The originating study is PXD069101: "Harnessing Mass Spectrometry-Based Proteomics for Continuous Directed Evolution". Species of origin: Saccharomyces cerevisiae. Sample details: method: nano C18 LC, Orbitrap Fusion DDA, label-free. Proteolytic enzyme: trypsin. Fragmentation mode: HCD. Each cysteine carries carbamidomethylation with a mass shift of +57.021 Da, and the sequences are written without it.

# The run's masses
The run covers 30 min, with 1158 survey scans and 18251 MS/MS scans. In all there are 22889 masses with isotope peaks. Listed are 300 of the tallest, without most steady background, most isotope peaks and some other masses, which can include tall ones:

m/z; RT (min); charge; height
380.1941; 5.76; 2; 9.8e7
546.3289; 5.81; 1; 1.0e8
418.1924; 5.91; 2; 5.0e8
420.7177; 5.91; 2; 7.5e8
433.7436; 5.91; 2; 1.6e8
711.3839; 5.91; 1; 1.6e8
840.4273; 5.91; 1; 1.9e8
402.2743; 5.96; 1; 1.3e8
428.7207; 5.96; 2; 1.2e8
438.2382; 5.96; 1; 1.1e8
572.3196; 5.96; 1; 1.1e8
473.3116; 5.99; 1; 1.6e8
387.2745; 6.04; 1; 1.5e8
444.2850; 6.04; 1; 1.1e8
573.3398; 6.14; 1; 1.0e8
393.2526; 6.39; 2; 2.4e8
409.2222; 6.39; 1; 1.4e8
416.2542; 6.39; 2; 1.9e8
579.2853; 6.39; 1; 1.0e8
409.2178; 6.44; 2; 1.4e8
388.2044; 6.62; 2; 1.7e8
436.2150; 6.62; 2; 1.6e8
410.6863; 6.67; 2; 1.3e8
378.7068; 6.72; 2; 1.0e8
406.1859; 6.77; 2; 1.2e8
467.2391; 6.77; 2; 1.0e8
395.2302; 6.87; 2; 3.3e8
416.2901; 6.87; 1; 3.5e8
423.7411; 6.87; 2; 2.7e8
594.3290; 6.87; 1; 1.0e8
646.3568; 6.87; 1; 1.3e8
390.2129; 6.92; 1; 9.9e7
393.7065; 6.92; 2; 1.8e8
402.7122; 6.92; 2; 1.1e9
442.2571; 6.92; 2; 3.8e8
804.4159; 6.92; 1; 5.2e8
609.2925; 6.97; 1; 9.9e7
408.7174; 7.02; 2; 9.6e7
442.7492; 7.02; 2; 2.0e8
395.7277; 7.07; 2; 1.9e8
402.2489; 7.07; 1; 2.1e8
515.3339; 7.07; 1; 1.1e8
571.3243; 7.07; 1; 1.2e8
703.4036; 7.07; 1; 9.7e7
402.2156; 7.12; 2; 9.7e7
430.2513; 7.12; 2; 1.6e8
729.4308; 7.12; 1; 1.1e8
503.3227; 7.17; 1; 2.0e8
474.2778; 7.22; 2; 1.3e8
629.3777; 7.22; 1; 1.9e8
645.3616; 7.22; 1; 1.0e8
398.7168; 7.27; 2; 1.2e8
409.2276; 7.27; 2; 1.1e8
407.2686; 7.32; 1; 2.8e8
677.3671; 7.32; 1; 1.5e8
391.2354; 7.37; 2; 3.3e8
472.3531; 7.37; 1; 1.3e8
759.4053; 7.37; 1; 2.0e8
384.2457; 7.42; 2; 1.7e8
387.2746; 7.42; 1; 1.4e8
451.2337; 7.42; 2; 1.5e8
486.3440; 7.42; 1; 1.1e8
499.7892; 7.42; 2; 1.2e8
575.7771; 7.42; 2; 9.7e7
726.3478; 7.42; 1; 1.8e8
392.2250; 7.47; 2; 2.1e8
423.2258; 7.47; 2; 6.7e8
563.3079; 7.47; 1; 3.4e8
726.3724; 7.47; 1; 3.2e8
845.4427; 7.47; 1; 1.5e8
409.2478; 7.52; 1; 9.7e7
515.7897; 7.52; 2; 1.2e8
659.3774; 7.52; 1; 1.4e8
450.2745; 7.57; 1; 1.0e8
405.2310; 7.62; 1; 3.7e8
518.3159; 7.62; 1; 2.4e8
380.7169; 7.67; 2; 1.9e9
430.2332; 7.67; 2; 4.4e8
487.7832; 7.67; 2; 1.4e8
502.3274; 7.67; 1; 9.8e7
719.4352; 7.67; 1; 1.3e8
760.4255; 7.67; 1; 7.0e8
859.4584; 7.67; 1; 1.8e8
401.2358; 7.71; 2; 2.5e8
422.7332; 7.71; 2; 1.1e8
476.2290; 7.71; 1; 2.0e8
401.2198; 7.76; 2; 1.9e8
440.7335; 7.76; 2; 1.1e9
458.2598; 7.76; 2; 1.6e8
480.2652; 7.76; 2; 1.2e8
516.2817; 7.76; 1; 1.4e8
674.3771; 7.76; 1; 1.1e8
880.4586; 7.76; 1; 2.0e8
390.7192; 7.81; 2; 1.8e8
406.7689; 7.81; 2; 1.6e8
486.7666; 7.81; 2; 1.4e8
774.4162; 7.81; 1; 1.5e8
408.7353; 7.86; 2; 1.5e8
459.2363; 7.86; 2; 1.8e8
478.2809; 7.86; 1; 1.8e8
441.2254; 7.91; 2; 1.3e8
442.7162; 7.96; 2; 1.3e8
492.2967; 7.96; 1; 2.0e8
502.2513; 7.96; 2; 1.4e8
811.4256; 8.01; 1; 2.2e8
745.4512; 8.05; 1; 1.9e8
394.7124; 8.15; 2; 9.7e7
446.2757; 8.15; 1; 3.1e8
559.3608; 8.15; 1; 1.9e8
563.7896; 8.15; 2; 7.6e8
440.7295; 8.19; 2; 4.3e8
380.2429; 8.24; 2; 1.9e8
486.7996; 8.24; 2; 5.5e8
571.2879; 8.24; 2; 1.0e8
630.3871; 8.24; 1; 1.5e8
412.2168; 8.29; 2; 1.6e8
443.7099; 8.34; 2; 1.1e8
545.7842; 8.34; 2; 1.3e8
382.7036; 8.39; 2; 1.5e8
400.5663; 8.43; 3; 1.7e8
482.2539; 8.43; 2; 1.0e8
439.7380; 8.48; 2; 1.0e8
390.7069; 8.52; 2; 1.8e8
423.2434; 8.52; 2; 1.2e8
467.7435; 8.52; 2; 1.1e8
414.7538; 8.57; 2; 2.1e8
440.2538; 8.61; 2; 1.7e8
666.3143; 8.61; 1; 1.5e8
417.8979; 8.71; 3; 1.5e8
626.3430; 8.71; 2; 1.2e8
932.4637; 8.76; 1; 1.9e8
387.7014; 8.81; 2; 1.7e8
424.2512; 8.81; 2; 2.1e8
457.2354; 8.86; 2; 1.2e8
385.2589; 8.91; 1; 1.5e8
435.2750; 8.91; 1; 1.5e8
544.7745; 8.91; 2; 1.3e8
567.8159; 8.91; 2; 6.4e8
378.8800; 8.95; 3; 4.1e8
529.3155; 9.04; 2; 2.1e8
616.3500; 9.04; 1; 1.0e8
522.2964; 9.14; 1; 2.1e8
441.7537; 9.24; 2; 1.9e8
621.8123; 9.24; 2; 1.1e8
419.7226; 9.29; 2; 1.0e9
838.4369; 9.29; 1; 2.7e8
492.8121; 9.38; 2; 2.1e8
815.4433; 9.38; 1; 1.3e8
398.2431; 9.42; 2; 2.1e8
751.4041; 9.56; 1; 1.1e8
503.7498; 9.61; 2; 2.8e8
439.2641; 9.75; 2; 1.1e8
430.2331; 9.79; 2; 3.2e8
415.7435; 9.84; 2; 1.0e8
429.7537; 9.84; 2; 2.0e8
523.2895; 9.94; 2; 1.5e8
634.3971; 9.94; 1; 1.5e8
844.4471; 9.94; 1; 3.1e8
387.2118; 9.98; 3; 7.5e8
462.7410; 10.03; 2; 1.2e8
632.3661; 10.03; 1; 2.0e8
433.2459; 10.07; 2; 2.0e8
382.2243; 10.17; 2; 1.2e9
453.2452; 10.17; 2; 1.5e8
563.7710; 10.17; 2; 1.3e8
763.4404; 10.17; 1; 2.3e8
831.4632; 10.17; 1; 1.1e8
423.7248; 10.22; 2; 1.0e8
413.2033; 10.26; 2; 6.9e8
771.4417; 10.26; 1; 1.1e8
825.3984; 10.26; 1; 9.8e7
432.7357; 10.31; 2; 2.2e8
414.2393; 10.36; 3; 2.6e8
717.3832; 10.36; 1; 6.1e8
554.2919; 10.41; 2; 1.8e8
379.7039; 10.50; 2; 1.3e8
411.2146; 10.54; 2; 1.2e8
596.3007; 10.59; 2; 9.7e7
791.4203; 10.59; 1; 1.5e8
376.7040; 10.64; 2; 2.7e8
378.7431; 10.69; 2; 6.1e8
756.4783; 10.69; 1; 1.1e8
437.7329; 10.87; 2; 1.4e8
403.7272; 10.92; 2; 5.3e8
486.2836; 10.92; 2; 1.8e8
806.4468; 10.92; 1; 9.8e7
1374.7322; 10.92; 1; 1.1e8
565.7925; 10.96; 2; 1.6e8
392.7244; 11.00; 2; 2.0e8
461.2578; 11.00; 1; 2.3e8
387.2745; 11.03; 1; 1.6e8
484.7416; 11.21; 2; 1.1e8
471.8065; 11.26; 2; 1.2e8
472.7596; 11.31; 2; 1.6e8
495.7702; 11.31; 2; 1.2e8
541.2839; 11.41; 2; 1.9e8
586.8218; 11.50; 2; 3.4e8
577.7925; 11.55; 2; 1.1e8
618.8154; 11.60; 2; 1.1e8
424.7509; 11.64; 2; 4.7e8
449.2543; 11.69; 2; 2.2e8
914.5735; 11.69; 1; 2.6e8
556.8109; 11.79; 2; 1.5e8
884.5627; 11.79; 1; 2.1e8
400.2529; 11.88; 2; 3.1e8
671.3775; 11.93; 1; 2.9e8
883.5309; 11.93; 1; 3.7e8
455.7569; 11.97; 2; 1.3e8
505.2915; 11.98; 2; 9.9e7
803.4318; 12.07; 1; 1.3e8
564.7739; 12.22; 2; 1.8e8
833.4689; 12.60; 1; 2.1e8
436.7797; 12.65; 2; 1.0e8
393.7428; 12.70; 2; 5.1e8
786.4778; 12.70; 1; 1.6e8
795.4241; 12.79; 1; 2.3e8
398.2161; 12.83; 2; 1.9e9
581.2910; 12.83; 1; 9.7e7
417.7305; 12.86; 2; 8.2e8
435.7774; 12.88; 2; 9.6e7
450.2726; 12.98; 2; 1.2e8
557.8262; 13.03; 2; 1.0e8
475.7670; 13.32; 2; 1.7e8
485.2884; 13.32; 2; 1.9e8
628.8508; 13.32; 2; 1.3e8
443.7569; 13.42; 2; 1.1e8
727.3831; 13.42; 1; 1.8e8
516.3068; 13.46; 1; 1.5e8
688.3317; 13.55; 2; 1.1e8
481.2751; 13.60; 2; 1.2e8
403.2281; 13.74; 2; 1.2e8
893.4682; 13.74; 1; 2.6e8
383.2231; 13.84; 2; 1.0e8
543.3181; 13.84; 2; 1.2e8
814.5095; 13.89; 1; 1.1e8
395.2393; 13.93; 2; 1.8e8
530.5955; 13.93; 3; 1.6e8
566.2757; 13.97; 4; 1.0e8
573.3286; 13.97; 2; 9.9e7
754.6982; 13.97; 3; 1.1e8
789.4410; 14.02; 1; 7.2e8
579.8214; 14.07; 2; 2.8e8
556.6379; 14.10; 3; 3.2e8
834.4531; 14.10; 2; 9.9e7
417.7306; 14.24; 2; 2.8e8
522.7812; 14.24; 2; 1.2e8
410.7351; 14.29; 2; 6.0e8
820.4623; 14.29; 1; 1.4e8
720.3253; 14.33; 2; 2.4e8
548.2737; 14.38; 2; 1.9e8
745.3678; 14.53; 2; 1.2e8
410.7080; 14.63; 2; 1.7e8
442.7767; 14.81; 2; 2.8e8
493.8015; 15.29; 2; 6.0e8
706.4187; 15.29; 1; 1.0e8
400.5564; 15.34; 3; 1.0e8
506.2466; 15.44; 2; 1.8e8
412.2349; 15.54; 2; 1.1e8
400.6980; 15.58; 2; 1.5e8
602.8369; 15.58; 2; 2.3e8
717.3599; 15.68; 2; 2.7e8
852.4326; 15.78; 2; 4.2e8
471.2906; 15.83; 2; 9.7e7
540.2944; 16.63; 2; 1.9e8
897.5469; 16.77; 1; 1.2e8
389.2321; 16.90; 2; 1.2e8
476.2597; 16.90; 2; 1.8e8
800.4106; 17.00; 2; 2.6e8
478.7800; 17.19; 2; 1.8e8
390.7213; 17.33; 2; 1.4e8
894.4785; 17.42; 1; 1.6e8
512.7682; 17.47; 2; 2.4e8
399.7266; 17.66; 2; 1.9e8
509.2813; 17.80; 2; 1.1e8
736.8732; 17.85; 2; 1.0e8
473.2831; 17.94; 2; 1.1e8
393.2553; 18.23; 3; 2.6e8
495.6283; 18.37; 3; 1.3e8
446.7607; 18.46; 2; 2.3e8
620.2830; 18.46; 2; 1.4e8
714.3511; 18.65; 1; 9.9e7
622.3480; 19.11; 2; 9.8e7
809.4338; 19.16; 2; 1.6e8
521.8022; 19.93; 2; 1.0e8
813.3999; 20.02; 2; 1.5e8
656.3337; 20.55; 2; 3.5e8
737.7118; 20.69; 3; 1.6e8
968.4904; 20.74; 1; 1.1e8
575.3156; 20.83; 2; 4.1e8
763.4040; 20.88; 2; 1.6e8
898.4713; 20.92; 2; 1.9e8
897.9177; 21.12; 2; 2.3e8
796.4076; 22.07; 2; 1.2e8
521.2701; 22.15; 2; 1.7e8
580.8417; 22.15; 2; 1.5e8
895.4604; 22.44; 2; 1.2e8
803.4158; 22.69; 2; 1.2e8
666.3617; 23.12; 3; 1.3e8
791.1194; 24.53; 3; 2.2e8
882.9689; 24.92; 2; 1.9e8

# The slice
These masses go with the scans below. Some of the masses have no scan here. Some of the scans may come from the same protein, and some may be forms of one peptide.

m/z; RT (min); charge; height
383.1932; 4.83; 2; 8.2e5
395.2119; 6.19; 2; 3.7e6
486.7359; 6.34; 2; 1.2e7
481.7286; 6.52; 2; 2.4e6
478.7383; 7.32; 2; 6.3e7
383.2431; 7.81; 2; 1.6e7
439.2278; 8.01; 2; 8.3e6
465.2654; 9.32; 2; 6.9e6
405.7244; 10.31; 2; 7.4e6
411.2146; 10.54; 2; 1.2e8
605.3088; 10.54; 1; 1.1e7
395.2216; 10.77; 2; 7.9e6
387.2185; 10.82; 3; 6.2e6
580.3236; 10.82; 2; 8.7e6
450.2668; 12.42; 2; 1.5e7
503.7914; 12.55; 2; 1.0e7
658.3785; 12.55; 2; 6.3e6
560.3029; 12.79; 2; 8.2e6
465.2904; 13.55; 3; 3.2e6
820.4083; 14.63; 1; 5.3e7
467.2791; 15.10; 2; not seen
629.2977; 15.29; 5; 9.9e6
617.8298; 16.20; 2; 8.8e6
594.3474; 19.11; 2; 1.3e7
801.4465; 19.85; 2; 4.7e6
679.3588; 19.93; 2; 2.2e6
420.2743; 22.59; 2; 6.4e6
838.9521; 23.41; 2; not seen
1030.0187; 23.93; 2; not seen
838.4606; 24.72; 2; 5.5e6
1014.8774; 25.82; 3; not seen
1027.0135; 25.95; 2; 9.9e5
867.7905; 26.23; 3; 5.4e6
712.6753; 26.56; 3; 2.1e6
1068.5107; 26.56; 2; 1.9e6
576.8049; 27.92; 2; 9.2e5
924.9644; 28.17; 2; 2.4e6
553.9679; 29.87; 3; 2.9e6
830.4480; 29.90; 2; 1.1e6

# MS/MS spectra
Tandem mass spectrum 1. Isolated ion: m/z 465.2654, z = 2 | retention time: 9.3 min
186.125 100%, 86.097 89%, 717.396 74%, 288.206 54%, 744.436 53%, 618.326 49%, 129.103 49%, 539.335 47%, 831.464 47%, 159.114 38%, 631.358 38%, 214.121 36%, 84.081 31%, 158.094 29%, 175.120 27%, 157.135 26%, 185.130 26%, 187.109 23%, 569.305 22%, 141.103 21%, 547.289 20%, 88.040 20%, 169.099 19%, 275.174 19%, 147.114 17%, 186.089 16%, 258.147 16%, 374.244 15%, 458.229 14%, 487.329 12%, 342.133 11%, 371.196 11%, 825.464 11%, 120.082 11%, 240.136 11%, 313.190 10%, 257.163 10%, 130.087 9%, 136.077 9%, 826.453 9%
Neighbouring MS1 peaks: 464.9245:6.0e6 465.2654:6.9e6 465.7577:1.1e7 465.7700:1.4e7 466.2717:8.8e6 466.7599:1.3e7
Putative peptide: NALNDKVR, probability 0.55
Peak assignments:
mz,ion
84.08,imm K-NH3
86.10,imm L/I
88.04,imm D
158.09,a2
175.12,y1
186.09,b2
257.16,y2-NH3
631.36,y5
744.44,y6

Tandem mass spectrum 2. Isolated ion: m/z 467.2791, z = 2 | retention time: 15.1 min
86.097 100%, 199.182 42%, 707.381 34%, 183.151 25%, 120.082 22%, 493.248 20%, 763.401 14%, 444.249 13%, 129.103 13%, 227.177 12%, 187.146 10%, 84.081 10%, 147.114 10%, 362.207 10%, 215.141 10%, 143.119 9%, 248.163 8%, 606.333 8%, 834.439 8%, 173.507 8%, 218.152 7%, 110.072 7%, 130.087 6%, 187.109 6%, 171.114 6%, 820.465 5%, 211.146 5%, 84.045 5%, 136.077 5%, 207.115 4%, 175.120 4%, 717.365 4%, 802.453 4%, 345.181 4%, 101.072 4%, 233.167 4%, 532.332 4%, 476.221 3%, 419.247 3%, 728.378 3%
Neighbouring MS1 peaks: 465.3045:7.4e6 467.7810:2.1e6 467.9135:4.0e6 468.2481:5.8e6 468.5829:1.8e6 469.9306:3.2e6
Putative peptide: LLTIMNTK, probability 0.99
Source protein: ER membrane protein complex subunit 2 (EMC2, P47133)
Peak assignments:
mz,ion
84.08,imm K-NH3
86.10,imm L/I
129.10,y1-H2O
130.09,y1-NH3
147.11,y1
187.15,internal LT-CO
199.18,a2
215.14,internal LT
227.18,b2
248.16,y2
345.18,y3-NH3
362.21,y3
476.22,y4-NH3
493.25,y4
606.33,y5
707.38,y6
802.45,y7-H2O
820.47,y7

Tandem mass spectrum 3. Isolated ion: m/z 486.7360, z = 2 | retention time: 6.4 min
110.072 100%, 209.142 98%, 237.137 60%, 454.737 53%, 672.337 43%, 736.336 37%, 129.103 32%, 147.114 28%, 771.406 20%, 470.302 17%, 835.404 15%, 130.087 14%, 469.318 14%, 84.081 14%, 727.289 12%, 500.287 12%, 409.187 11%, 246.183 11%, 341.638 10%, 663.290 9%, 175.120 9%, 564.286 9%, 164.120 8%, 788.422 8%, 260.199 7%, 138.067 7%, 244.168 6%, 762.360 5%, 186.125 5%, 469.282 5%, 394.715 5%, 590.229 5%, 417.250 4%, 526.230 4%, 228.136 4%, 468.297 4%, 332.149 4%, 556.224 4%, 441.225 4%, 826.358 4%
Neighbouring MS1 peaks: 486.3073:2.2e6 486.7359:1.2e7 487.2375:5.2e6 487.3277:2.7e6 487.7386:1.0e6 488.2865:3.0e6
Putative peptide: HVGDM[+15.9949]GNVK, probability 0.99
Source protein: Superoxide dismutase [Cu-Zn] (SOD1, P00445)
Peak assignments:
mz,ion
84.08,imm K-NH3
110.07,imm H
129.10,y1-H2O
130.09,y1-NH3
147.11,y1
209.14,a2
237.14,b2
246.18,y2
409.19,b4
417.25,y4
454.74,precursor-CH4SO(2+)
500.29,y5-CH4SO
556.22,b5
564.29,y5
663.29,b7-CH4SO
672.34,y7-CH4SO
727.29,b7
736.34,y7
762.36,b8-CH4SO
771.41,y8-CH4SO
826.36,b8
835.40,y8

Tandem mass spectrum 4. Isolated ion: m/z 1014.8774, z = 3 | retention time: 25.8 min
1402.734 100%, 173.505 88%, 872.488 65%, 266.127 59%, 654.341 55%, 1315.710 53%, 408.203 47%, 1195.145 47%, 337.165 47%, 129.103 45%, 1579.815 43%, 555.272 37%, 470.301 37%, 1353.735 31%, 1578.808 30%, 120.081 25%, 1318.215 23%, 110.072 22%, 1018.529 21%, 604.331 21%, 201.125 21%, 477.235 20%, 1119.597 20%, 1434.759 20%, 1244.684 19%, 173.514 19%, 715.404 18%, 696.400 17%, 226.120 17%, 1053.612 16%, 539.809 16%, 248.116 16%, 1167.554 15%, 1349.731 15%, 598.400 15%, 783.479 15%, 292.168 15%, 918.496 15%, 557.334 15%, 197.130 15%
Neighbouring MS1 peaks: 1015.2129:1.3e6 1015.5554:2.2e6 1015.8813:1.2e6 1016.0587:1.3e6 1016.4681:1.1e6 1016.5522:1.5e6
Putative peptide: GAHAAFVPTLLEAAYKPSVTPVMTISQDK, probability 0.90
Source protein: Pentafunctional AROM polypeptide (ARO1, P08566)
Peak assignments:
mz,ion
110.07,imm H
120.08,imm F
129.10,y1-H2O
197.13,internal VP
201.13,internal VT
248.12,b3-H2O
266.13,b3
292.17,internal YK
337.17,b4
408.20,b5
477.24,y4
539.81,b11(2+)
555.27,b6
604.33,b12(2+)
654.34,b7
918.50,y17(2+)
1018.53,y9
1195.15,y22(2+)
1244.68,y23(2+)
1318.22,y24(2+)
1349.73,b14
1353.74,y25(2+)
1402.73,y13

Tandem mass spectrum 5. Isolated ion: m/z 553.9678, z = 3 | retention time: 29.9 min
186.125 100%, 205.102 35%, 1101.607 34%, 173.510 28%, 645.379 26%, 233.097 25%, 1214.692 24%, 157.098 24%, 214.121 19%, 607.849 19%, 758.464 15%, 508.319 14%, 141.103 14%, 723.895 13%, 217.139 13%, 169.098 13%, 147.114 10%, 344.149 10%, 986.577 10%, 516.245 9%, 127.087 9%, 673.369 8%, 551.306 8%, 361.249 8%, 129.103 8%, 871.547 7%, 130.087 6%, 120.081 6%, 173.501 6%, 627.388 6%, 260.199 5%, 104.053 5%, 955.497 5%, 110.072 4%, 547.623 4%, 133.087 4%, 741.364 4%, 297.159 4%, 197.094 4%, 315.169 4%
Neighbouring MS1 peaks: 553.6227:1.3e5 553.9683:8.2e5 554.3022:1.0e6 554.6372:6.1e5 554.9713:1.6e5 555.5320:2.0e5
Putative peptide: NVTMIDDLIHFTLK, probability 0.99
Source protein: Cytochrome b-c1 complex subunit 1, mitochondrial (COR1, P07256)
Peak assignments:
mz,ion
104.05,imm M
110.07,imm H
120.08,imm F
129.10,y1-H2O
130.09,y1-NH3
147.11,y1
186.13,a2
197.09,b2-NH3
205.10,internal TM-CO
214.12,b2
233.10,internal TM
260.20,y2
297.16,b3-H2O
315.17,b3
344.15,internal IDD
361.25,y3
508.32,y4
551.31,y9(2+)
607.85,y10(2+)
645.38,y5
673.37,y11(2+)
723.90,y12(2+)
758.46,y6
871.55,y7
986.58,y8
1101.61,y9
1214.69,y10

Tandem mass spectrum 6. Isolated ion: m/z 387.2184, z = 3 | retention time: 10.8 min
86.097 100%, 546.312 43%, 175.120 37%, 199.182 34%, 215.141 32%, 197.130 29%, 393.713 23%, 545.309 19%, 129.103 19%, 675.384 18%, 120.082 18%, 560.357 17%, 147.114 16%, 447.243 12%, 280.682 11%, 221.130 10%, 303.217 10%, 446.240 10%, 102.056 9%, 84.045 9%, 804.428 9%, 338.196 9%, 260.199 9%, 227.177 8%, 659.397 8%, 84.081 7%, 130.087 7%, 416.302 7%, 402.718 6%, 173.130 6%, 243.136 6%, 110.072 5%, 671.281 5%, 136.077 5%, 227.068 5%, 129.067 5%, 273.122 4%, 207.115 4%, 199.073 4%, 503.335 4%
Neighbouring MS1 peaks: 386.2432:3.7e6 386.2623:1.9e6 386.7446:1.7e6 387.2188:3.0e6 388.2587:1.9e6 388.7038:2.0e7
Putative peptide: ELLEDGSIKR, probability 0.99
Source protein: D-arabinose dehydrogenase [NAD(P)+] heavy chain (ARA1, P38115)
Peak assignments:
mz,ion
84.05,imm E-H2O
84.08,imm K-NH3
86.10,imm L/I
102.06,a1
175.12,y1
199.18,internal LL-CO
215.14,a2
227.18,internal LL
243.14,b2
280.68,y5(2+)
303.22,y2
338.20,y6(2+)
393.71,y7-H2O(2+)
402.72,y7(2+)
416.30,y3
503.34,y4
560.36,y5
675.38,y6
804.43,y7

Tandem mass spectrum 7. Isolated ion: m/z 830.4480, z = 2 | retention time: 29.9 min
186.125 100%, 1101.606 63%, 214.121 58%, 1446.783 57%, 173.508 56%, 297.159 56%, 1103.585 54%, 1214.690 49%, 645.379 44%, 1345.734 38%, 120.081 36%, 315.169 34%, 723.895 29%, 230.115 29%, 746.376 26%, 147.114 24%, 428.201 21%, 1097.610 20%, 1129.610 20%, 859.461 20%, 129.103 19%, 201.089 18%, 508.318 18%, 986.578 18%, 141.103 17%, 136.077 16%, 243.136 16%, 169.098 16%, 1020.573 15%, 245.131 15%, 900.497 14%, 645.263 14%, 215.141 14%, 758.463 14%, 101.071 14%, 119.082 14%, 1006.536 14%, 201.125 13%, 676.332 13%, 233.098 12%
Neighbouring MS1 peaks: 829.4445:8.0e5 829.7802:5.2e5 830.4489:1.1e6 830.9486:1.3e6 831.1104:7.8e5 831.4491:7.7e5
The same neutral mass as scan 5, at another charge and at about the same time. Recurring here: that scan's y1, y4, y5, y6, y8, y9, y10 and y12(2+).
Putative peptide: NVTMIDDLIHFTLK, probability 0.99
Source protein: Cytochrome b-c1 complex subunit 1, mitochondrial (COR1, P07256)
Peak assignments:
mz,ion
120.08,imm F
129.10,y1-H2O
147.11,y1
186.13,a2
201.13,internal VT
214.12,b2
215.14,internal TL
233.10,internal TM
297.16,b3-H2O
315.17,b3
428.20,b4-H2O
508.32,y4
645.38,y5
723.90,y12(2+)
758.46,y6
986.58,y8
1101.61,y9
1214.69,y10
1345.73,y11
1446.78,y12

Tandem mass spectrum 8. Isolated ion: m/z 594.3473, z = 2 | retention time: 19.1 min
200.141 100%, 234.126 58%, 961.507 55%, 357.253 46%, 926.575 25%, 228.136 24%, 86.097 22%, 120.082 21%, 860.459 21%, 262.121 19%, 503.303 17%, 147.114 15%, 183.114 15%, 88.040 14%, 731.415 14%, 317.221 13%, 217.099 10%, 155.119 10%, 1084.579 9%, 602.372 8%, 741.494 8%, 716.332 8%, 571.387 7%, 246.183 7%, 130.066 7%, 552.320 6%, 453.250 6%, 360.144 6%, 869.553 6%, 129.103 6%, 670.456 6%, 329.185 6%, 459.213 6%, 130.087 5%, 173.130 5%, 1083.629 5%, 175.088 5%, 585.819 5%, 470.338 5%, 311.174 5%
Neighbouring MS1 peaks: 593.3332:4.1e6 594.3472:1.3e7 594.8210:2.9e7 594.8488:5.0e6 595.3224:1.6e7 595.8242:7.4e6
Putative peptide: NFGGAAVTIPLK, probability 0.99
Source protein: Pentafunctional AROM polypeptide (ARO1, P08566)
Peak assignments:
mz,ion
86.10,imm L/I
120.08,imm F
129.10,y1-H2O
130.09,y1-NH3
147.11,y1
234.13,a2
262.12,b2
357.25,y3
470.34,y4
571.39,y5
670.46,y6
741.49,y7
869.55,y9
926.58,y10

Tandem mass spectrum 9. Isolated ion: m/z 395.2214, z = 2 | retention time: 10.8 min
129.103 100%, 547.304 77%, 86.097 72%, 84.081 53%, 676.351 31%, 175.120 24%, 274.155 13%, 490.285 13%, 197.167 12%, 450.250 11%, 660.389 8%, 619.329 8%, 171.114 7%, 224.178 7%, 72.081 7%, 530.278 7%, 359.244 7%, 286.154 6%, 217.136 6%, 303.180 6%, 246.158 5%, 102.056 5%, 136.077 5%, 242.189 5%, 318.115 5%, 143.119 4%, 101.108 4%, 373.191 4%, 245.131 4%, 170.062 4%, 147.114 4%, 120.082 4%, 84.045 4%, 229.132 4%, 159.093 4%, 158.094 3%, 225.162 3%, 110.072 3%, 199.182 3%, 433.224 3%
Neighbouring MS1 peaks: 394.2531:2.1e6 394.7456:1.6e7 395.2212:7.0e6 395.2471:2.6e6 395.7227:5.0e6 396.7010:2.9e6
Putative peptide: LGEMIAR, probability 0.99
Source protein: V-type proton ATPase subunit a, vacuolar isoform (VPH1, P32563)
Peak assignments:
mz,ion
84.05,imm E-H2O
86.10,imm L/I
102.06,imm E
143.12,a2
158.09,y1-NH3
171.11,b2
175.12,y1
229.13,y2-NH3
246.16,y2
318.12,internal GEM
359.24,y3
490.29,y4
619.33,y5
676.35,y6

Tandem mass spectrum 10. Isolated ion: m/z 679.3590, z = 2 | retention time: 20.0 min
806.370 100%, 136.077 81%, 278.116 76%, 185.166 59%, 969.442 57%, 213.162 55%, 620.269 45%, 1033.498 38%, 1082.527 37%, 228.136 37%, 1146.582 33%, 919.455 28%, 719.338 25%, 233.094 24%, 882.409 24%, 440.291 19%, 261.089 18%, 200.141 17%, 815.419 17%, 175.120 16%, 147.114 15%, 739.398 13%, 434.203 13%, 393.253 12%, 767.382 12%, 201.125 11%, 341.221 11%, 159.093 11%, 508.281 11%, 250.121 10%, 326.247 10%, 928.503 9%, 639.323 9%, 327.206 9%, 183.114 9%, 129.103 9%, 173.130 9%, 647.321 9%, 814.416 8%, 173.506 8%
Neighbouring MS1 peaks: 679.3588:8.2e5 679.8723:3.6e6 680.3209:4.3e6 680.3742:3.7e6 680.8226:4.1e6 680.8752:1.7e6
Putative peptide: LSETLYYEALR, probability 0.90
Source protein: ER membrane protein complex subunit 2 (EMC2, P47133)
Peak assignments:
mz,ion
136.08,imm Y
173.13,a2
175.12,y1
183.11,b2-H2O
201.13,b2
814.42,y6

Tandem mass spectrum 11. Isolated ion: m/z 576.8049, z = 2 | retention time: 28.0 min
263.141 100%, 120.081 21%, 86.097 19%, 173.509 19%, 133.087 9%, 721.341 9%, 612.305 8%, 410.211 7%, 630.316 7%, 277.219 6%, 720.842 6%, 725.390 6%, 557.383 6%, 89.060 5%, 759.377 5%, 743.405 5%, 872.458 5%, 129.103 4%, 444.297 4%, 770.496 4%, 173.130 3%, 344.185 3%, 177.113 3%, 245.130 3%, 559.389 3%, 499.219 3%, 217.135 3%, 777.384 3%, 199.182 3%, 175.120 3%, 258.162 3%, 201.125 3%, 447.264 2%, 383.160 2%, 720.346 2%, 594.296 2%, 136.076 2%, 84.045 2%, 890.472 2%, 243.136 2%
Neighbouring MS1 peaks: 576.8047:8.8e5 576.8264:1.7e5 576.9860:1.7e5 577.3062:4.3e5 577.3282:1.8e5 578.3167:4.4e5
Putative peptide: IGTQTEIFPF, probability 0.70
Source protein: Acid phosphatase PHO11 (PHO11, P35842) (or a close relative), if the peptide is right
Peak assignments:
mz,ion
84.05,imm E-H2O
86.10,imm L/I
120.08,imm F
243.14,internal EI
245.13,y2-H2O
263.14,y2
344.19,internal TEI
410.21,y3
612.31,b6-H2O
630.32,b6
725.39,b7-H2O
743.41,b7
872.46,b8-H2O
890.47,b8

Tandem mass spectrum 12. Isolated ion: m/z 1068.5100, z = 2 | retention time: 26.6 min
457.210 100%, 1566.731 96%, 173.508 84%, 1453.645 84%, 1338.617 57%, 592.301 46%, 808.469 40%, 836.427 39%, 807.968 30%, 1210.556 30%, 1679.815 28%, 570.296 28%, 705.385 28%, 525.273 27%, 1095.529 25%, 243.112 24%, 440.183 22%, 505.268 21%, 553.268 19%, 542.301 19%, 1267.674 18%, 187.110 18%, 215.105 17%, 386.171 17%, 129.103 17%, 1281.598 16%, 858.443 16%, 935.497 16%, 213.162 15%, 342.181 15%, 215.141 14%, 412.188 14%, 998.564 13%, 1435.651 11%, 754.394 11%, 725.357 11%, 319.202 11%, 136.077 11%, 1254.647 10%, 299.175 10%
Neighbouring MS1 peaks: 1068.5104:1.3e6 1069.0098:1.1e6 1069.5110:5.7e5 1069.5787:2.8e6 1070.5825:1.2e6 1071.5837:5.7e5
Putative peptide: DVGNAILDGADCVMLSGETAK, probability 0.99
Source protein: Pyruvate kinase 1 (CDC19, P00549)
Peak assignments:
mz,ion
129.10,y1-H2O
187.11,a2
215.11,b2
243.11,internal GNA
299.18,internal NAI
319.20,y3
342.18,internal VGNA
386.17,b4
440.18,b5-NH3
457.21,b5
505.27,y5
542.30,a6
553.27,b6-NH3
570.30,b6
592.30,y6
705.39,y7
836.43,y8
935.50,y9
1095.53,y10
1210.56,y11
1281.60,y12
1338.62,y13
1453.65,y14
1566.73,y15
1679.82,y16

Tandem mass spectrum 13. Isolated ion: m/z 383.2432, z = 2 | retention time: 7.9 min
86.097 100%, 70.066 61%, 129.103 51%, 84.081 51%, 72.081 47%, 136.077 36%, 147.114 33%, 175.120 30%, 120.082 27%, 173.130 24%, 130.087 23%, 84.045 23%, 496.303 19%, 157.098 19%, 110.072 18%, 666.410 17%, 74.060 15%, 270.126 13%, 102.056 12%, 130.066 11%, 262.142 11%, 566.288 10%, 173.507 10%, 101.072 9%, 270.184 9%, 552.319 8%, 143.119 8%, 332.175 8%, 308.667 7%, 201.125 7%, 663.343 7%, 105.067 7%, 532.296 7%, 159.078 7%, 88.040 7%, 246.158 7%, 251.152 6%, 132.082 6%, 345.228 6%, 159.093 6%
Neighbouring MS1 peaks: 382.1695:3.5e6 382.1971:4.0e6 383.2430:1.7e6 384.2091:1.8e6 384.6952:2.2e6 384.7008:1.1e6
Putative peptide: VGIIHAR, probability 0.98
Source protein: 6,7-dimethyl-8-ribityllumazine synthase (RIB4, P50861)
Peak assignments:
mz,ion
72.08,imm V
86.10,imm L/I
110.07,imm H
129.10,a2
157.10,b2
175.12,y1
246.16,y2
251.15,internal IH
270.18,b3
496.30,y4
666.41,y6

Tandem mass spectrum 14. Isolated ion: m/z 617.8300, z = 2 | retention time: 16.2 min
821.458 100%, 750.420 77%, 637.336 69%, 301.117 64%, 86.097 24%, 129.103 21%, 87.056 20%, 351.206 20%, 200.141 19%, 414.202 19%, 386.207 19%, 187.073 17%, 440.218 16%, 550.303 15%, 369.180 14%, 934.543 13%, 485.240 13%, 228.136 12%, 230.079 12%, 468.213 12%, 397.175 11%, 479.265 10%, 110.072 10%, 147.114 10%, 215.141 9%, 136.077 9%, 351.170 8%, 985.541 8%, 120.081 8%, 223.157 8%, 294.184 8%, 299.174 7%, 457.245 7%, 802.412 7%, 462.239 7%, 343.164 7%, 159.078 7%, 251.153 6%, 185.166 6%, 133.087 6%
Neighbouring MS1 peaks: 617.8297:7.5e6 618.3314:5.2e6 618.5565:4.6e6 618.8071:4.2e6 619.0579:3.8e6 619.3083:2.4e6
Putative peptide: ADNLAISAQGFK, probability 0.99
Source protein: Synaptobrevin homolog 2 (SNC2, P33328)
Peak assignments:
mz,ion
86.10,imm L/I
87.06,imm N
120.08,imm F
129.10,y1-H2O
147.11,y1
159.08,a2
187.07,b2
200.14,internal NL-CO
228.14,internal NL
230.08,internal DN
294.18,y2
299.17,internal NLA
301.12,b3
343.16,internal DNL
351.21,y3
386.21,a4
397.18,b4-NH3
414.20,b4
457.25,a5
462.24,y4-NH3
468.21,b5-NH3
479.27,y4
485.24,b5
550.30,y5
637.34,y6
750.42,y7
821.46,y8
934.54,y9

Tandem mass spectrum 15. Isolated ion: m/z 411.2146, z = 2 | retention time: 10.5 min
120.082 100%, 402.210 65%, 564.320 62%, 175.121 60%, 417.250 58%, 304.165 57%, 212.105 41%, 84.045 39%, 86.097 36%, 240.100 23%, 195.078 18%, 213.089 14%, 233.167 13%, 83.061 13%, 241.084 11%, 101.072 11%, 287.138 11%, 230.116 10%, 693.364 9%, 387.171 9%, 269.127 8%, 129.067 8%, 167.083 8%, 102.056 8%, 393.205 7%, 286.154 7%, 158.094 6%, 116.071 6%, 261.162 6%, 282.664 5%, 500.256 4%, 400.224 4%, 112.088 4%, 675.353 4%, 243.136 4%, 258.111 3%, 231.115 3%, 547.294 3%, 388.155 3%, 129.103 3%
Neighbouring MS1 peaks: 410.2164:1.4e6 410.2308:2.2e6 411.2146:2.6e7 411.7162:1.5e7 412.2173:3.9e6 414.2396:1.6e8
Putative peptide: DPSALYR, probability 0.40
Source protein: Ribosome biogenesis protein UTP30 (UTP30, P36144), if the peptide is right
Peak assignments:
mz,ion
86.10,imm L/I
112.09,imm R-NH3
158.09,y1-NH3
175.12,y1
195.08,b2-H2O
213.09,b2
402.21,precursor-H2O(2+)

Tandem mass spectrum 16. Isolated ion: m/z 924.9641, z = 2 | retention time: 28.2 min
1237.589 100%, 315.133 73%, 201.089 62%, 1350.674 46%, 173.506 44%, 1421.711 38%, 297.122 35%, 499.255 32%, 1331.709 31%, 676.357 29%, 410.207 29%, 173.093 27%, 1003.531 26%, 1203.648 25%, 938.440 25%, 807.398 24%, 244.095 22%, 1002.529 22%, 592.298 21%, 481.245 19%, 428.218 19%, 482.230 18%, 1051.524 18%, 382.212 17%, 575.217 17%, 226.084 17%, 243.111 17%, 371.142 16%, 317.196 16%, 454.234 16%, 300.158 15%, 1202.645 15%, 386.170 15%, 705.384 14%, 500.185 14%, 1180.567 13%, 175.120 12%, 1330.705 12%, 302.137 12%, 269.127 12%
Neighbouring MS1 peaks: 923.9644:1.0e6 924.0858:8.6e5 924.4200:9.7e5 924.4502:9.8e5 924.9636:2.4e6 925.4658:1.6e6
Putative peptide: ENALAIGELMMGTEEIK, probability 0.99
Source protein: Translation machinery-associated protein 20 (TMA20, P89886)
Peak assignments:
mz,ion
226.08,b2-H2O
244.10,b2
297.12,b3-H2O
300.16,internal IGE
315.13,b3
410.21,b4-H2O
428.22,b4
481.25,b5-H2O
482.23,b5-NH3
499.26,b5
676.36,y6
807.40,y7
938.44,y8
1051.52,y9
1180.57,y10
1237.59,y11
1350.67,y12
1421.71,y13

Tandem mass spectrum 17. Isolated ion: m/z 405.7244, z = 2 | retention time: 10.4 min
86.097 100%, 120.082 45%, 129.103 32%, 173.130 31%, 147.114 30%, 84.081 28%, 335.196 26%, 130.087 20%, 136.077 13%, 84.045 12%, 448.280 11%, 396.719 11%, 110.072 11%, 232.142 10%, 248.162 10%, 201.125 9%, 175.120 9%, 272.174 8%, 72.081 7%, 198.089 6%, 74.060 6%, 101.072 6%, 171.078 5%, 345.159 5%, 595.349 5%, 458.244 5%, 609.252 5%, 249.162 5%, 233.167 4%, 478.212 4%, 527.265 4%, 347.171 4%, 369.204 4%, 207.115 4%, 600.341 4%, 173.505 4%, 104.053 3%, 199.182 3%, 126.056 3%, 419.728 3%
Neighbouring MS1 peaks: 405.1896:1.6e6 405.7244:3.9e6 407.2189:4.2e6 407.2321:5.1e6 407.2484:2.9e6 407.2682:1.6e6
Putative peptide: QSFLSTK, probability 0.99
Source protein: Coatomer subunit delta (RET2, P43621)
Peak assignments:
mz,ion
74.06,imm T
84.05,imm Q-NH3
84.08,imm K-NH3
86.10,imm L/I
101.07,a1
120.08,imm F
129.10,y1-H2O
130.09,y1-NH3
147.11,y1
173.13,internal LS-CO
198.09,b2-H2O
201.13,internal LS
248.16,y2
335.20,y3
345.16,b3-H2O
396.72,precursor-H2O(2+)
448.28,y4
458.24,b4-H2O
595.35,y5

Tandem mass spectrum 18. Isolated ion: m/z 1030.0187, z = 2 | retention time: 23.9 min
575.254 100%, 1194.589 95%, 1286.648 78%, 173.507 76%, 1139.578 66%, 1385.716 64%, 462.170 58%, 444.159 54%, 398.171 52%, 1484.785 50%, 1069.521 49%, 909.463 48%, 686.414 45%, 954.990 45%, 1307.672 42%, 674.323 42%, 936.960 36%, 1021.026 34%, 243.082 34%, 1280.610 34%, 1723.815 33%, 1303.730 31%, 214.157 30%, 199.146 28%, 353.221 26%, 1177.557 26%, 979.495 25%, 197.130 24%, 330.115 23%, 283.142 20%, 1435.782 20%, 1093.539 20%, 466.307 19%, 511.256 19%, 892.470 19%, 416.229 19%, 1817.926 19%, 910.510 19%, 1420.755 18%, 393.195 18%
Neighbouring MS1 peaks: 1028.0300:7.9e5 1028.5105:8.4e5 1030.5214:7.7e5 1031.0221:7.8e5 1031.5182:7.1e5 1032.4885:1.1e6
Putative peptide: [+42.0106]-SMSNIVVFGGDSHPELVTK, probability 0.90
Source protein: Ribose-phosphate pyrophosphokinase 5 (PRS5, Q12265)
Peak assignments:
mz,ion
199.15,internal VV
243.08,b2-H2O
330.12,b3-H2O
444.16,b4-H2O
462.17,b4
575.25,b5
674.32,b6
686.41,y6
910.51,y8
1139.58,y11
1286.65,y12
1385.72,y13
1484.79,y14

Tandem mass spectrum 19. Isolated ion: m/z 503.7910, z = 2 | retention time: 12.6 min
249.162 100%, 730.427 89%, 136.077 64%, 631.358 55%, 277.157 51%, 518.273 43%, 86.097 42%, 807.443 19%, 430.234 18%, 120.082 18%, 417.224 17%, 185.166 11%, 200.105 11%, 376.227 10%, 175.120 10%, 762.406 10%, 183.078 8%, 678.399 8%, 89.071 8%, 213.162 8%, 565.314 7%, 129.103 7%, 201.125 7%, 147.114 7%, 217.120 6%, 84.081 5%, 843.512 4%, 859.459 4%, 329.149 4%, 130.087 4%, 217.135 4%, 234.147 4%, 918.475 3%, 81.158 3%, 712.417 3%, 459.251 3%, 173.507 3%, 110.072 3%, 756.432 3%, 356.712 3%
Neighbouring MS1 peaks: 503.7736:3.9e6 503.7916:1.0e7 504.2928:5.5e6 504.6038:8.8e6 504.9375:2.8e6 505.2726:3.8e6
Putative peptide: YIVLTGNAR, probability 0.99
Source protein: Pentafunctional AROM polypeptide (ARO1, P08566)
Peak assignments:
mz,ion
86.10,imm L/I
136.08,imm Y
175.12,y1
185.17,internal IV-CO
213.16,internal IV
249.16,a2
277.16,b2
356.71,y7-H2O(2+)
376.23,b3
417.22,y4
518.27,y5
631.36,y6
712.42,y7-H2O
730.43,y7
843.51,y8

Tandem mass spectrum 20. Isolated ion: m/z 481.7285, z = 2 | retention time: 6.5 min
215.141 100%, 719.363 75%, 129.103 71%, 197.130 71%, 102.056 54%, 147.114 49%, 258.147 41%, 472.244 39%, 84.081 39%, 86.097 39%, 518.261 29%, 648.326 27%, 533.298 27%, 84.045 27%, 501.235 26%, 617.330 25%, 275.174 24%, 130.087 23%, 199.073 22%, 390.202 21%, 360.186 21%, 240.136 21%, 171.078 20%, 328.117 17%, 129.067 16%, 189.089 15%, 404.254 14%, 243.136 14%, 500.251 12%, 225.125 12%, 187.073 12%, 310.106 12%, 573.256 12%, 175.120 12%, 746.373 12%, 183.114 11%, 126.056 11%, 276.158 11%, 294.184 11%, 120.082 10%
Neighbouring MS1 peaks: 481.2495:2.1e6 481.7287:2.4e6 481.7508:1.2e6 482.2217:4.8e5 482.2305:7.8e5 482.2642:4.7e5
Putative peptide: ESEVQDQK, probability 0.99
Source protein: Acid phosphatase PHO11 (PHO11, P35842) (or a close relative)
Peak assignments:
mz,ion
84.05,imm E-H2O
84.08,imm K-NH3
102.06,a1
129.10,y1-H2O
130.09,y1-NH3
147.11,y1
189.09,a2
199.07,b2-H2O
258.15,y2-NH3
275.17,y2
328.12,b3-H2O
390.20,y3
500.25,y4-H2O
501.24,y4-NH3
518.26,y4
573.26,b5
617.33,y5
746.37,y6

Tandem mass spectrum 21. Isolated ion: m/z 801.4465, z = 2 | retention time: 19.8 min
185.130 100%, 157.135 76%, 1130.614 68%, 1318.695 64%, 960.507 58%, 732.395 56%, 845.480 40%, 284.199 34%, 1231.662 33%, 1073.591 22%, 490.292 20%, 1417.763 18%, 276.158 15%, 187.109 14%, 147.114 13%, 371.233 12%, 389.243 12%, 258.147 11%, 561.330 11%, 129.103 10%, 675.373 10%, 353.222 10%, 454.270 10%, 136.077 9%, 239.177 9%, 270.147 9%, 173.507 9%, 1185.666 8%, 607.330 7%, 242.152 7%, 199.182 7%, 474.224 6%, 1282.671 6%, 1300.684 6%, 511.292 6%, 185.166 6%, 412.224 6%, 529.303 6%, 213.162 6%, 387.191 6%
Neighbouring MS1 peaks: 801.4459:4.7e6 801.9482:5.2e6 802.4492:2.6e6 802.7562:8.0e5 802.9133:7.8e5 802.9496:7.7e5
Putative peptide: AIVSTGLDLGNATIEK, probability 0.99
Source protein: Protein PET10 (PET10, P36139)
Peak assignments:
mz,ion
129.10,y1-H2O
147.11,y1
157.14,a2
185.13,b2
185.17,internal IV-CO
187.11,internal VS
213.16,internal IV
258.15,y2-H2O
276.16,y2
284.20,b3
353.22,b4-H2O
371.23,b4
387.19,internal TGLD
389.24,y3
454.27,b5-H2O
490.29,y4
511.29,b6-H2O
529.30,b6
561.33,y5
607.33,y12-H2O(2+)
675.37,y6
732.40,y7
845.48,y8
960.51,y9
1073.59,y10
1130.61,y11
1231.66,y12
1300.68,y13-H2O
1318.70,y13
1417.76,y14

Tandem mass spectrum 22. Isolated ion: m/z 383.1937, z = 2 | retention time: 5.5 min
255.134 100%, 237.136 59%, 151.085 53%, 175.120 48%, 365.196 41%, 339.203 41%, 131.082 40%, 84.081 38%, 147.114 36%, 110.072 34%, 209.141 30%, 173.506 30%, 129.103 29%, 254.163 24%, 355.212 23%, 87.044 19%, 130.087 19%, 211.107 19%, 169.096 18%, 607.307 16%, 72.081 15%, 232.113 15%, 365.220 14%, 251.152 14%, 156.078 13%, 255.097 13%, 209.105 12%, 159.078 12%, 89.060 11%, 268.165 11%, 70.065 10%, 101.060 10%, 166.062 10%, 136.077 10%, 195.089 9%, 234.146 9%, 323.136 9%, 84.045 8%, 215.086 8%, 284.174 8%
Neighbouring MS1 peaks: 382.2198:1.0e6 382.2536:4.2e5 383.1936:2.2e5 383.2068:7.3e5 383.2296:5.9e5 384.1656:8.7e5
Putative peptide: SAGTQSSK, probability 0.90
Source protein: Large ribosomal subunit protein eL24A (RPL24A, P04449)
Peak assignments:
mz,ion
84.05,imm Q-NH3
84.08,imm K-NH3
129.10,y1-H2O
130.09,y1-NH3
131.08,a2
147.11,y1
159.08,b2
234.15,y2
607.31,y6

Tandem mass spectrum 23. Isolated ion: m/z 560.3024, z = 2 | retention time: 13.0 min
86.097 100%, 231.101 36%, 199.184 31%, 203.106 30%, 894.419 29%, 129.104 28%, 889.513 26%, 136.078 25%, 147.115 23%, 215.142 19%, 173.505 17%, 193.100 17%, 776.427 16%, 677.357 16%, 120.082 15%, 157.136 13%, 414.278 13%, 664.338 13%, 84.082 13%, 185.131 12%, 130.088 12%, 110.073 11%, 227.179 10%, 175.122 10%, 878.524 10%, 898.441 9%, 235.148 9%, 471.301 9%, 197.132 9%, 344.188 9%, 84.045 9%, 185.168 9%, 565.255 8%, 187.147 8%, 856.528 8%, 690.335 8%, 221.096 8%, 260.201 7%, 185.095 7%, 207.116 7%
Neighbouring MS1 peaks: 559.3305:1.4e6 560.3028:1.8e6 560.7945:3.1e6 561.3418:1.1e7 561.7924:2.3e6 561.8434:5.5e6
Putative peptide: TELVNTLSDK, probability 0.90
Source protein: Phosphorelay intermediate protein YPD1 (YPD1, Q07688)
Peak assignments:
mz,ion
84.05,imm E-H2O
84.08,imm K-NH3
86.10,imm L/I
129.10,y1-H2O
130.09,y1-NH3
147.12,y1
203.11,a2
231.10,b2
344.19,b3
677.36,y6
776.43,y7
889.51,y8

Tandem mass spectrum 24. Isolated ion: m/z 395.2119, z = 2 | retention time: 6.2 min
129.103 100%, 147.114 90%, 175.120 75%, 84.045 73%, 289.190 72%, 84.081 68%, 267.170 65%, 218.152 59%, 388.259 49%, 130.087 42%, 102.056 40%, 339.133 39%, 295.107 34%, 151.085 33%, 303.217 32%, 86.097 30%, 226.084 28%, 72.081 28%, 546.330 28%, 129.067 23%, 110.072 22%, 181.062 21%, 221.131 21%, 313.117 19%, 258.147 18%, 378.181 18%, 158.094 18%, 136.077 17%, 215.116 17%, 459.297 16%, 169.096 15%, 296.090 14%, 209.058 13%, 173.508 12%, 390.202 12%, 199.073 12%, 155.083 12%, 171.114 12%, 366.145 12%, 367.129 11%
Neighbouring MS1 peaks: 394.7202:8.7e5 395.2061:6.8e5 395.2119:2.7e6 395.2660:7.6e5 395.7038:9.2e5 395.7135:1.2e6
Putative peptide: ENSAVAAK, probability 0.99
Source protein: Cytochrome b-c1 complex subunit 1, mitochondrial (COR1, P07256)
Peak assignments:
mz,ion
72.08,imm V
84.05,imm E-H2O
84.08,imm K-NH3
102.06,a1
129.10,y1-H2O
130.09,y1-NH3
147.11,y1
218.15,y2
226.08,b2-H2O
258.15,internal SAV
289.19,y3
313.12,b3-H2O
388.26,y4
459.30,y5
546.33,y6

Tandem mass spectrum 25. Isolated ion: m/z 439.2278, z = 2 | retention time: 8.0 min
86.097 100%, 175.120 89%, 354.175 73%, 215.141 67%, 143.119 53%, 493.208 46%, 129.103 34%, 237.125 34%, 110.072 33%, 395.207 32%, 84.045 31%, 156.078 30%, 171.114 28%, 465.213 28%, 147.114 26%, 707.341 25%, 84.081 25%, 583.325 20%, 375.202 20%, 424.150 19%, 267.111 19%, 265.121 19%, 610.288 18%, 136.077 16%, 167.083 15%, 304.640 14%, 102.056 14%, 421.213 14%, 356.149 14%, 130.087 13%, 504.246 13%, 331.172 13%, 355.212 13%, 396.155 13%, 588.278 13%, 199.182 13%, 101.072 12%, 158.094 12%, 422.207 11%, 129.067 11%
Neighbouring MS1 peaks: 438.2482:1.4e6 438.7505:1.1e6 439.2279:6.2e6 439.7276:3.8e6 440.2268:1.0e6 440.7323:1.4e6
Putative peptide: not identified

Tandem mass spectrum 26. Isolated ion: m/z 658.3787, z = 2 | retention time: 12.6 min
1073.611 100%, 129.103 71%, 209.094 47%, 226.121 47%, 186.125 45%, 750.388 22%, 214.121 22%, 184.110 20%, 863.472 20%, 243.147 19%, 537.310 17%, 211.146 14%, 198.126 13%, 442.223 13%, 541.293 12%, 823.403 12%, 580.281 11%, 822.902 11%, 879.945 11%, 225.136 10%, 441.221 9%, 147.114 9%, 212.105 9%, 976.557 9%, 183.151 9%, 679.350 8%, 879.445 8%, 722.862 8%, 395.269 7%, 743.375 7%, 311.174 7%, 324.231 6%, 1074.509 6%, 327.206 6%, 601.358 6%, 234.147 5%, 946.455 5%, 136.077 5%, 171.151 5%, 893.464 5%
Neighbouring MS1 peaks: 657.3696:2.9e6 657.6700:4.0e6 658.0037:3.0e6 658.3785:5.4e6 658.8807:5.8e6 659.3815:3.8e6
Putative peptide: NKPLIAVNMTSK, probability 0.99
Source protein: Pentafunctional AROM polypeptide (ARO1, P08566)
Peak assignments:
mz,ion
129.10,y1-H2O
147.11,y1
183.15,internal PL-CO
186.13,internal VN-CO
211.15,internal PL
214.12,internal VN
225.14,b2-H2O
226.12,b2-NH3
234.15,y2
243.15,b2
324.23,internal PLI
395.27,internal PLIA
537.31,y10(2+)
580.28,y5
601.36,y11(2+)
679.35,y6
750.39,y7
863.47,y8
976.56,y9
1073.61,y10

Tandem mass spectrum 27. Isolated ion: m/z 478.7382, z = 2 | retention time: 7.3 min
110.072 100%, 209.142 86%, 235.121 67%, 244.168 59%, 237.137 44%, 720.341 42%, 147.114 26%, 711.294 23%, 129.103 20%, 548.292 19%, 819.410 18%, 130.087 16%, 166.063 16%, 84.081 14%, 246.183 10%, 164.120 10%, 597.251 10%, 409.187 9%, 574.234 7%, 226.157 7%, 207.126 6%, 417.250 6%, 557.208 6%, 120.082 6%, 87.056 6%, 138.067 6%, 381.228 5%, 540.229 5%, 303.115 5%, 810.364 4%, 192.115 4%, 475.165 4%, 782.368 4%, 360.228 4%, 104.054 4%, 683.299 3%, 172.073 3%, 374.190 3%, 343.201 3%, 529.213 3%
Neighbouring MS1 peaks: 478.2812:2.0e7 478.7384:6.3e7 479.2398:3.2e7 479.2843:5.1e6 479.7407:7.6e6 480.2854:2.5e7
Compared with scan 3, this peptide measures about 16.00 Da lighter. Shared peaks include that scan's b2, b4, y1, y2 and y4. Shifted by that mass: scan 3's b5 to 540.23, b7 to 711.29, b8 to 810.36, y5 to 548.29, y7 to 720.34.
Putative peptide: HVGDMGNVK, probability 0.99
Source protein: Superoxide dismutase [Cu-Zn] (SOD1, P00445)
Peak assignments:
mz,ion
84.08,imm K-NH3
87.06,imm N
104.05,imm M
110.07,imm H
129.10,y1-H2O
130.09,y1-NH3
147.11,y1
172.07,internal GN
209.14,a2
237.14,b2
246.18,y2
303.12,internal MGN
343.20,y3-NH3
360.23,y3
409.19,b4
417.25,y4
540.23,b5
548.29,y5
597.25,b6
683.30,a7
711.29,b7
720.34,y7
782.37,a8
810.36,b8
819.41,y8

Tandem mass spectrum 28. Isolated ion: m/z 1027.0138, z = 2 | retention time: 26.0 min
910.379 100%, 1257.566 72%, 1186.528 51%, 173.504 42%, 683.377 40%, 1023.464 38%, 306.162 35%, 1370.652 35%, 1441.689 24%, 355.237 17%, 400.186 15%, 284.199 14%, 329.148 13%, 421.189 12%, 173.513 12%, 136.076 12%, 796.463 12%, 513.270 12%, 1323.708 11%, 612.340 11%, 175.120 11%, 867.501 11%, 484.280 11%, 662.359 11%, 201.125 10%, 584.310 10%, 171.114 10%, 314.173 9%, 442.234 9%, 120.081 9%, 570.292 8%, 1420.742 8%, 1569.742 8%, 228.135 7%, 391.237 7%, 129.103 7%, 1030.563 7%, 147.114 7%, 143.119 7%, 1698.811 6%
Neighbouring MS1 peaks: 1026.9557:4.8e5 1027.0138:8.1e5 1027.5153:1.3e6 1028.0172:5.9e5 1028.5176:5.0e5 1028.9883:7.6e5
Putative peptide: AVIAEQAIAYLPNYDDMR, probability 0.99
Source protein: Pyruvate kinase 1 (CDC19, P00549)
Peak assignments:
mz,ion
136.08,imm Y
143.12,a2
171.11,b2
175.12,y1
284.20,b3
306.16,y2
314.17,internal IAE
329.15,internal AEQ
355.24,b4
400.19,internal AEQA
421.19,y3
442.23,internal IAEQ
484.28,b5
612.34,b6
683.38,b7
796.46,b8
867.50,b9
910.38,y7
1023.46,y8
1030.56,b10
1186.53,y9
1257.57,y10
1370.65,y11
1441.69,y12
1569.74,y13

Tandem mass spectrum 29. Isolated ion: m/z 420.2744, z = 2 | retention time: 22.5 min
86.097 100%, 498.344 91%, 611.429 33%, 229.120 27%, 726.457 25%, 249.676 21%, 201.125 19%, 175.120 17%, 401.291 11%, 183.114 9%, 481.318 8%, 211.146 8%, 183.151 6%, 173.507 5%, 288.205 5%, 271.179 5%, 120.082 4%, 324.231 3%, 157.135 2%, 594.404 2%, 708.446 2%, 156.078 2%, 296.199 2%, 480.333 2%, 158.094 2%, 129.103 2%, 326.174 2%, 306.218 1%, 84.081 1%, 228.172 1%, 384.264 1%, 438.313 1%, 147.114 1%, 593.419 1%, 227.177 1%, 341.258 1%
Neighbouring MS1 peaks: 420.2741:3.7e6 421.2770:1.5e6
Putative peptide: LDLPLLR, probability 0.99
Source protein: 3,4-dihydroxy-2-butanone 4-phosphate synthase (RIB3, Q99258)
Peak assignments:
mz,ion
86.10,imm L/I
158.09,y1-NH3
175.12,y1
183.15,internal LP-CO
201.13,a2
211.15,internal LP
227.18,internal LL
229.12,b2
249.68,y4(2+)
271.18,y2-NH3
288.21,y2
306.22,y5(2+)
324.23,internal LPL
326.17,internal DLP
384.26,y3-NH3
401.29,y3
480.33,y4-H2O
481.32,y4-NH3
498.34,y4
594.40,y5-NH3
611.43,y5
708.45,y6-H2O
726.46,y6

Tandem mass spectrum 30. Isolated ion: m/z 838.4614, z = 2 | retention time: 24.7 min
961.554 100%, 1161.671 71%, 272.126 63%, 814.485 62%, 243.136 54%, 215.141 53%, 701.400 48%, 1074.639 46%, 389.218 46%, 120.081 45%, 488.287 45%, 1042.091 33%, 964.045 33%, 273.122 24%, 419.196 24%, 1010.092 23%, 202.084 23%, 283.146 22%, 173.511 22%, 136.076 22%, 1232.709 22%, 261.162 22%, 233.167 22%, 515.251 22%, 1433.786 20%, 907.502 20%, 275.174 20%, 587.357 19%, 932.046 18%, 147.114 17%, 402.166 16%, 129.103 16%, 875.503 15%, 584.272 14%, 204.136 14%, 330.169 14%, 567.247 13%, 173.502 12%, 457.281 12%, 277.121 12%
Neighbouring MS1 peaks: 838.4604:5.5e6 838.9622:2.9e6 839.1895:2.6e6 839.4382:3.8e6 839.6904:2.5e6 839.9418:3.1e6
Putative peptide: LESNASLFLNVVNGAK, probability 0.99
Source protein: Pentafunctional AROM polypeptide (ARO1, P08566)
Peak assignments:
mz,ion
120.08,imm F
129.10,y1-H2O
147.11,y1
202.08,internal SN
215.14,a2
233.17,internal LF-CO
243.14,b2
261.16,internal LF
273.12,internal SNA
275.17,y3
330.17,b3
389.22,y4
402.17,internal ESNA
488.29,y5
515.25,b5
584.27,b6-H2O
587.36,y6
701.40,y7
814.49,y8
961.55,y9
1074.64,y10
1161.67,y11
1232.71,y12
1433.79,y14

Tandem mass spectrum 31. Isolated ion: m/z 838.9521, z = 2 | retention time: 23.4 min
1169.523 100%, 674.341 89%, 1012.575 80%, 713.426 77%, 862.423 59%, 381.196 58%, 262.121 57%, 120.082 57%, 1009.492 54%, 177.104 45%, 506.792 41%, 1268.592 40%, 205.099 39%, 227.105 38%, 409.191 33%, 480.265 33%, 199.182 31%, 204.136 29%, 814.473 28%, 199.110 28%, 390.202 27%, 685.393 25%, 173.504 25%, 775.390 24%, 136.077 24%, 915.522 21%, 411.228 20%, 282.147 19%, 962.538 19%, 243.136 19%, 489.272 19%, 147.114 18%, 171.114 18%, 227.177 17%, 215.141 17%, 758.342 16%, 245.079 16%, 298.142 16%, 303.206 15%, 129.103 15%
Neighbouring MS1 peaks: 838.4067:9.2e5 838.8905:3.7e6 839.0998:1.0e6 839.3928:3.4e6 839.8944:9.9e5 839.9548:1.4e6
Against scan 30, the neutral mass is about 0.98 Da heavier. Recurring here: scan 30's b2 and y1. Shifted by that mass: that scan's y4 to 390.20, y5 to 489.27, y9 to 962.54.
Putative peptide: LESNASLFLNVVN[+0.9840]GAK, probability 0.60
Source protein: Pentafunctional AROM polypeptide (ARO1, P08566), if the peptide is right
Peak assignments:
mz,ion
120.08,imm F
129.10,y1-H2O
147.11,y1
215.14,a2
243.14,b2
390.20,y4
489.27,y5
962.54,y9

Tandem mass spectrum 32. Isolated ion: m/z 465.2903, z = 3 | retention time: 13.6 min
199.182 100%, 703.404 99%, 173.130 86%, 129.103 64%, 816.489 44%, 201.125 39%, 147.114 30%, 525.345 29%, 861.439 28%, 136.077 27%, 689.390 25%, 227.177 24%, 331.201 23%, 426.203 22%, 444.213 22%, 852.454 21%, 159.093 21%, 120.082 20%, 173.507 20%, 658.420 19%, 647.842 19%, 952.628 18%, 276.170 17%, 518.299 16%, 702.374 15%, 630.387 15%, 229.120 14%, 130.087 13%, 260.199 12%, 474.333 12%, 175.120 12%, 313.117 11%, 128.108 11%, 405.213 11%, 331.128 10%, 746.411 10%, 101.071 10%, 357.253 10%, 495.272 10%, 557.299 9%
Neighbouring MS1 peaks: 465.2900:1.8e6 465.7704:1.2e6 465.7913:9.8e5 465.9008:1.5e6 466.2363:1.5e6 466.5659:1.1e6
Putative peptide: TVSGPPVGTLKPLK, probability 0.85
Source protein: Pentafunctional AROM polypeptide (ARO1, P08566)
Peak assignments:
mz,ion
129.10,y1-H2O
130.09,y1-NH3
147.11,y1
173.13,a2
201.13,b2
260.20,y2
357.25,y3
525.35,y10(2+)
952.63,y9

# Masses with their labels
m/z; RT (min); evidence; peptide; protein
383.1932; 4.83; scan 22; SAGTQSSK; RPL24A
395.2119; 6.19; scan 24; ENSAVAAK; COR1
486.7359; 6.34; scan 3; HVGDM[+15.9949]GNVK; SOD1
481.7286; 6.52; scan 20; ESEVQDQK; PHO11 (or a close relative)
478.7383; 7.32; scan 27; HVGDMGNVK; SOD1
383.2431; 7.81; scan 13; VGIIHAR; RIB4
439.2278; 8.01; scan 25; unknown; -
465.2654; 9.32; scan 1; NALNDKVR (uncertain); -
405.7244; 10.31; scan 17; QSFLSTK; RET2
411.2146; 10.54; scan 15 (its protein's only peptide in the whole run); DPSALYR (only a guess); UTP30, if the peptide is right (rests on one peptide)
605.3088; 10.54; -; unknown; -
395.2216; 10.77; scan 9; LGEMIAR; VPH1
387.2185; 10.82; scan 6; ELLEDGSIKR; ARA1
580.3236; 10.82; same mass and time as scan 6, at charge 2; ELLEDGSIKR; ARA1
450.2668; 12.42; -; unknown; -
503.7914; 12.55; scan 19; YIVLTGNAR; ARO1
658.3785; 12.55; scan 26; NKPLIAVNMTSK; ARO1
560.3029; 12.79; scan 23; TELVNTLSDK; YPD1
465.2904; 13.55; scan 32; TVSGPPVGTLKPLK; ARO1
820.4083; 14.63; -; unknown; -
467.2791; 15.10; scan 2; LLTIMNTK; EMC2
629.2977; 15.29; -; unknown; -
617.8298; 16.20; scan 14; ADNLAISAQGFK; SNC2
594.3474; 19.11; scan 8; NFGGAAVTIPLK; ARO1
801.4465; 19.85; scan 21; AIVSTGLDLGNATIEK; PET10
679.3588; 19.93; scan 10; LSETLYYEALR; EMC2
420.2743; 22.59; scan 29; LDLPLLR; RIB3
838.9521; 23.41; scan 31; LESNASLFLNVVN[+0.9840]GAK (uncertain); ARO1, if the peptide is right
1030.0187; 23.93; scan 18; [+42.0106]-SMSNIVVFGGDSHPELVTK; PRS5
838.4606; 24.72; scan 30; LESNASLFLNVVNGAK; ARO1
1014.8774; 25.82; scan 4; GAHAAFVPTLLEAAYKPSVTPVMTISQDK; ARO1
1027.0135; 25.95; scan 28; AVIAEQAIAYLPNYDDMR; CDC19
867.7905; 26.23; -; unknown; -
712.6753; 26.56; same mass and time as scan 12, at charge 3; DVGNAILDGADCVMLSGETAK; CDC19
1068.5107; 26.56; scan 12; DVGNAILDGADCVMLSGETAK; CDC19
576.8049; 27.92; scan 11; IGTQTEIFPF (uncertain); PHO11 (or a close relative), if the peptide is right
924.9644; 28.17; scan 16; ENALAIGELMMGTEEIK; TMA20
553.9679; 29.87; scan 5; NVTMIDDLIHFTLK; COR1
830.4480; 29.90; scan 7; NVTMIDDLIHFTLK; COR1

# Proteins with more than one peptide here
- Scans 2 and 10: 2 peptides of ER membrane protein complex subunit 2 (EMC2, P47133). These scans cover residues 10-17 and 203-213 of its 292 residues.
- Scans 4, 8, 19, 26, 30 and 32: 6 peptides of Pentafunctional AROM polypeptide (ARO1, P08566). These scans cover residues 205-220, 521-529, 709-722, 1250-1261, 1359-1370 and 1520-1548 of its 1588 residues. Scan 31 may belong here too.
- Scans 5, 7 and 24: 2 peptides of Cytochrome b-c1 complex subunit 1, mitochondrial (COR1, P07256). These scans cover residues 81-88 and 336-349 of its 457 residues.
- Scans 12 and 28: 2 peptides of Pyruvate kinase 1 (CDC19, P00549). These scans cover residues 317-337 and 352-369 of its 500 residues.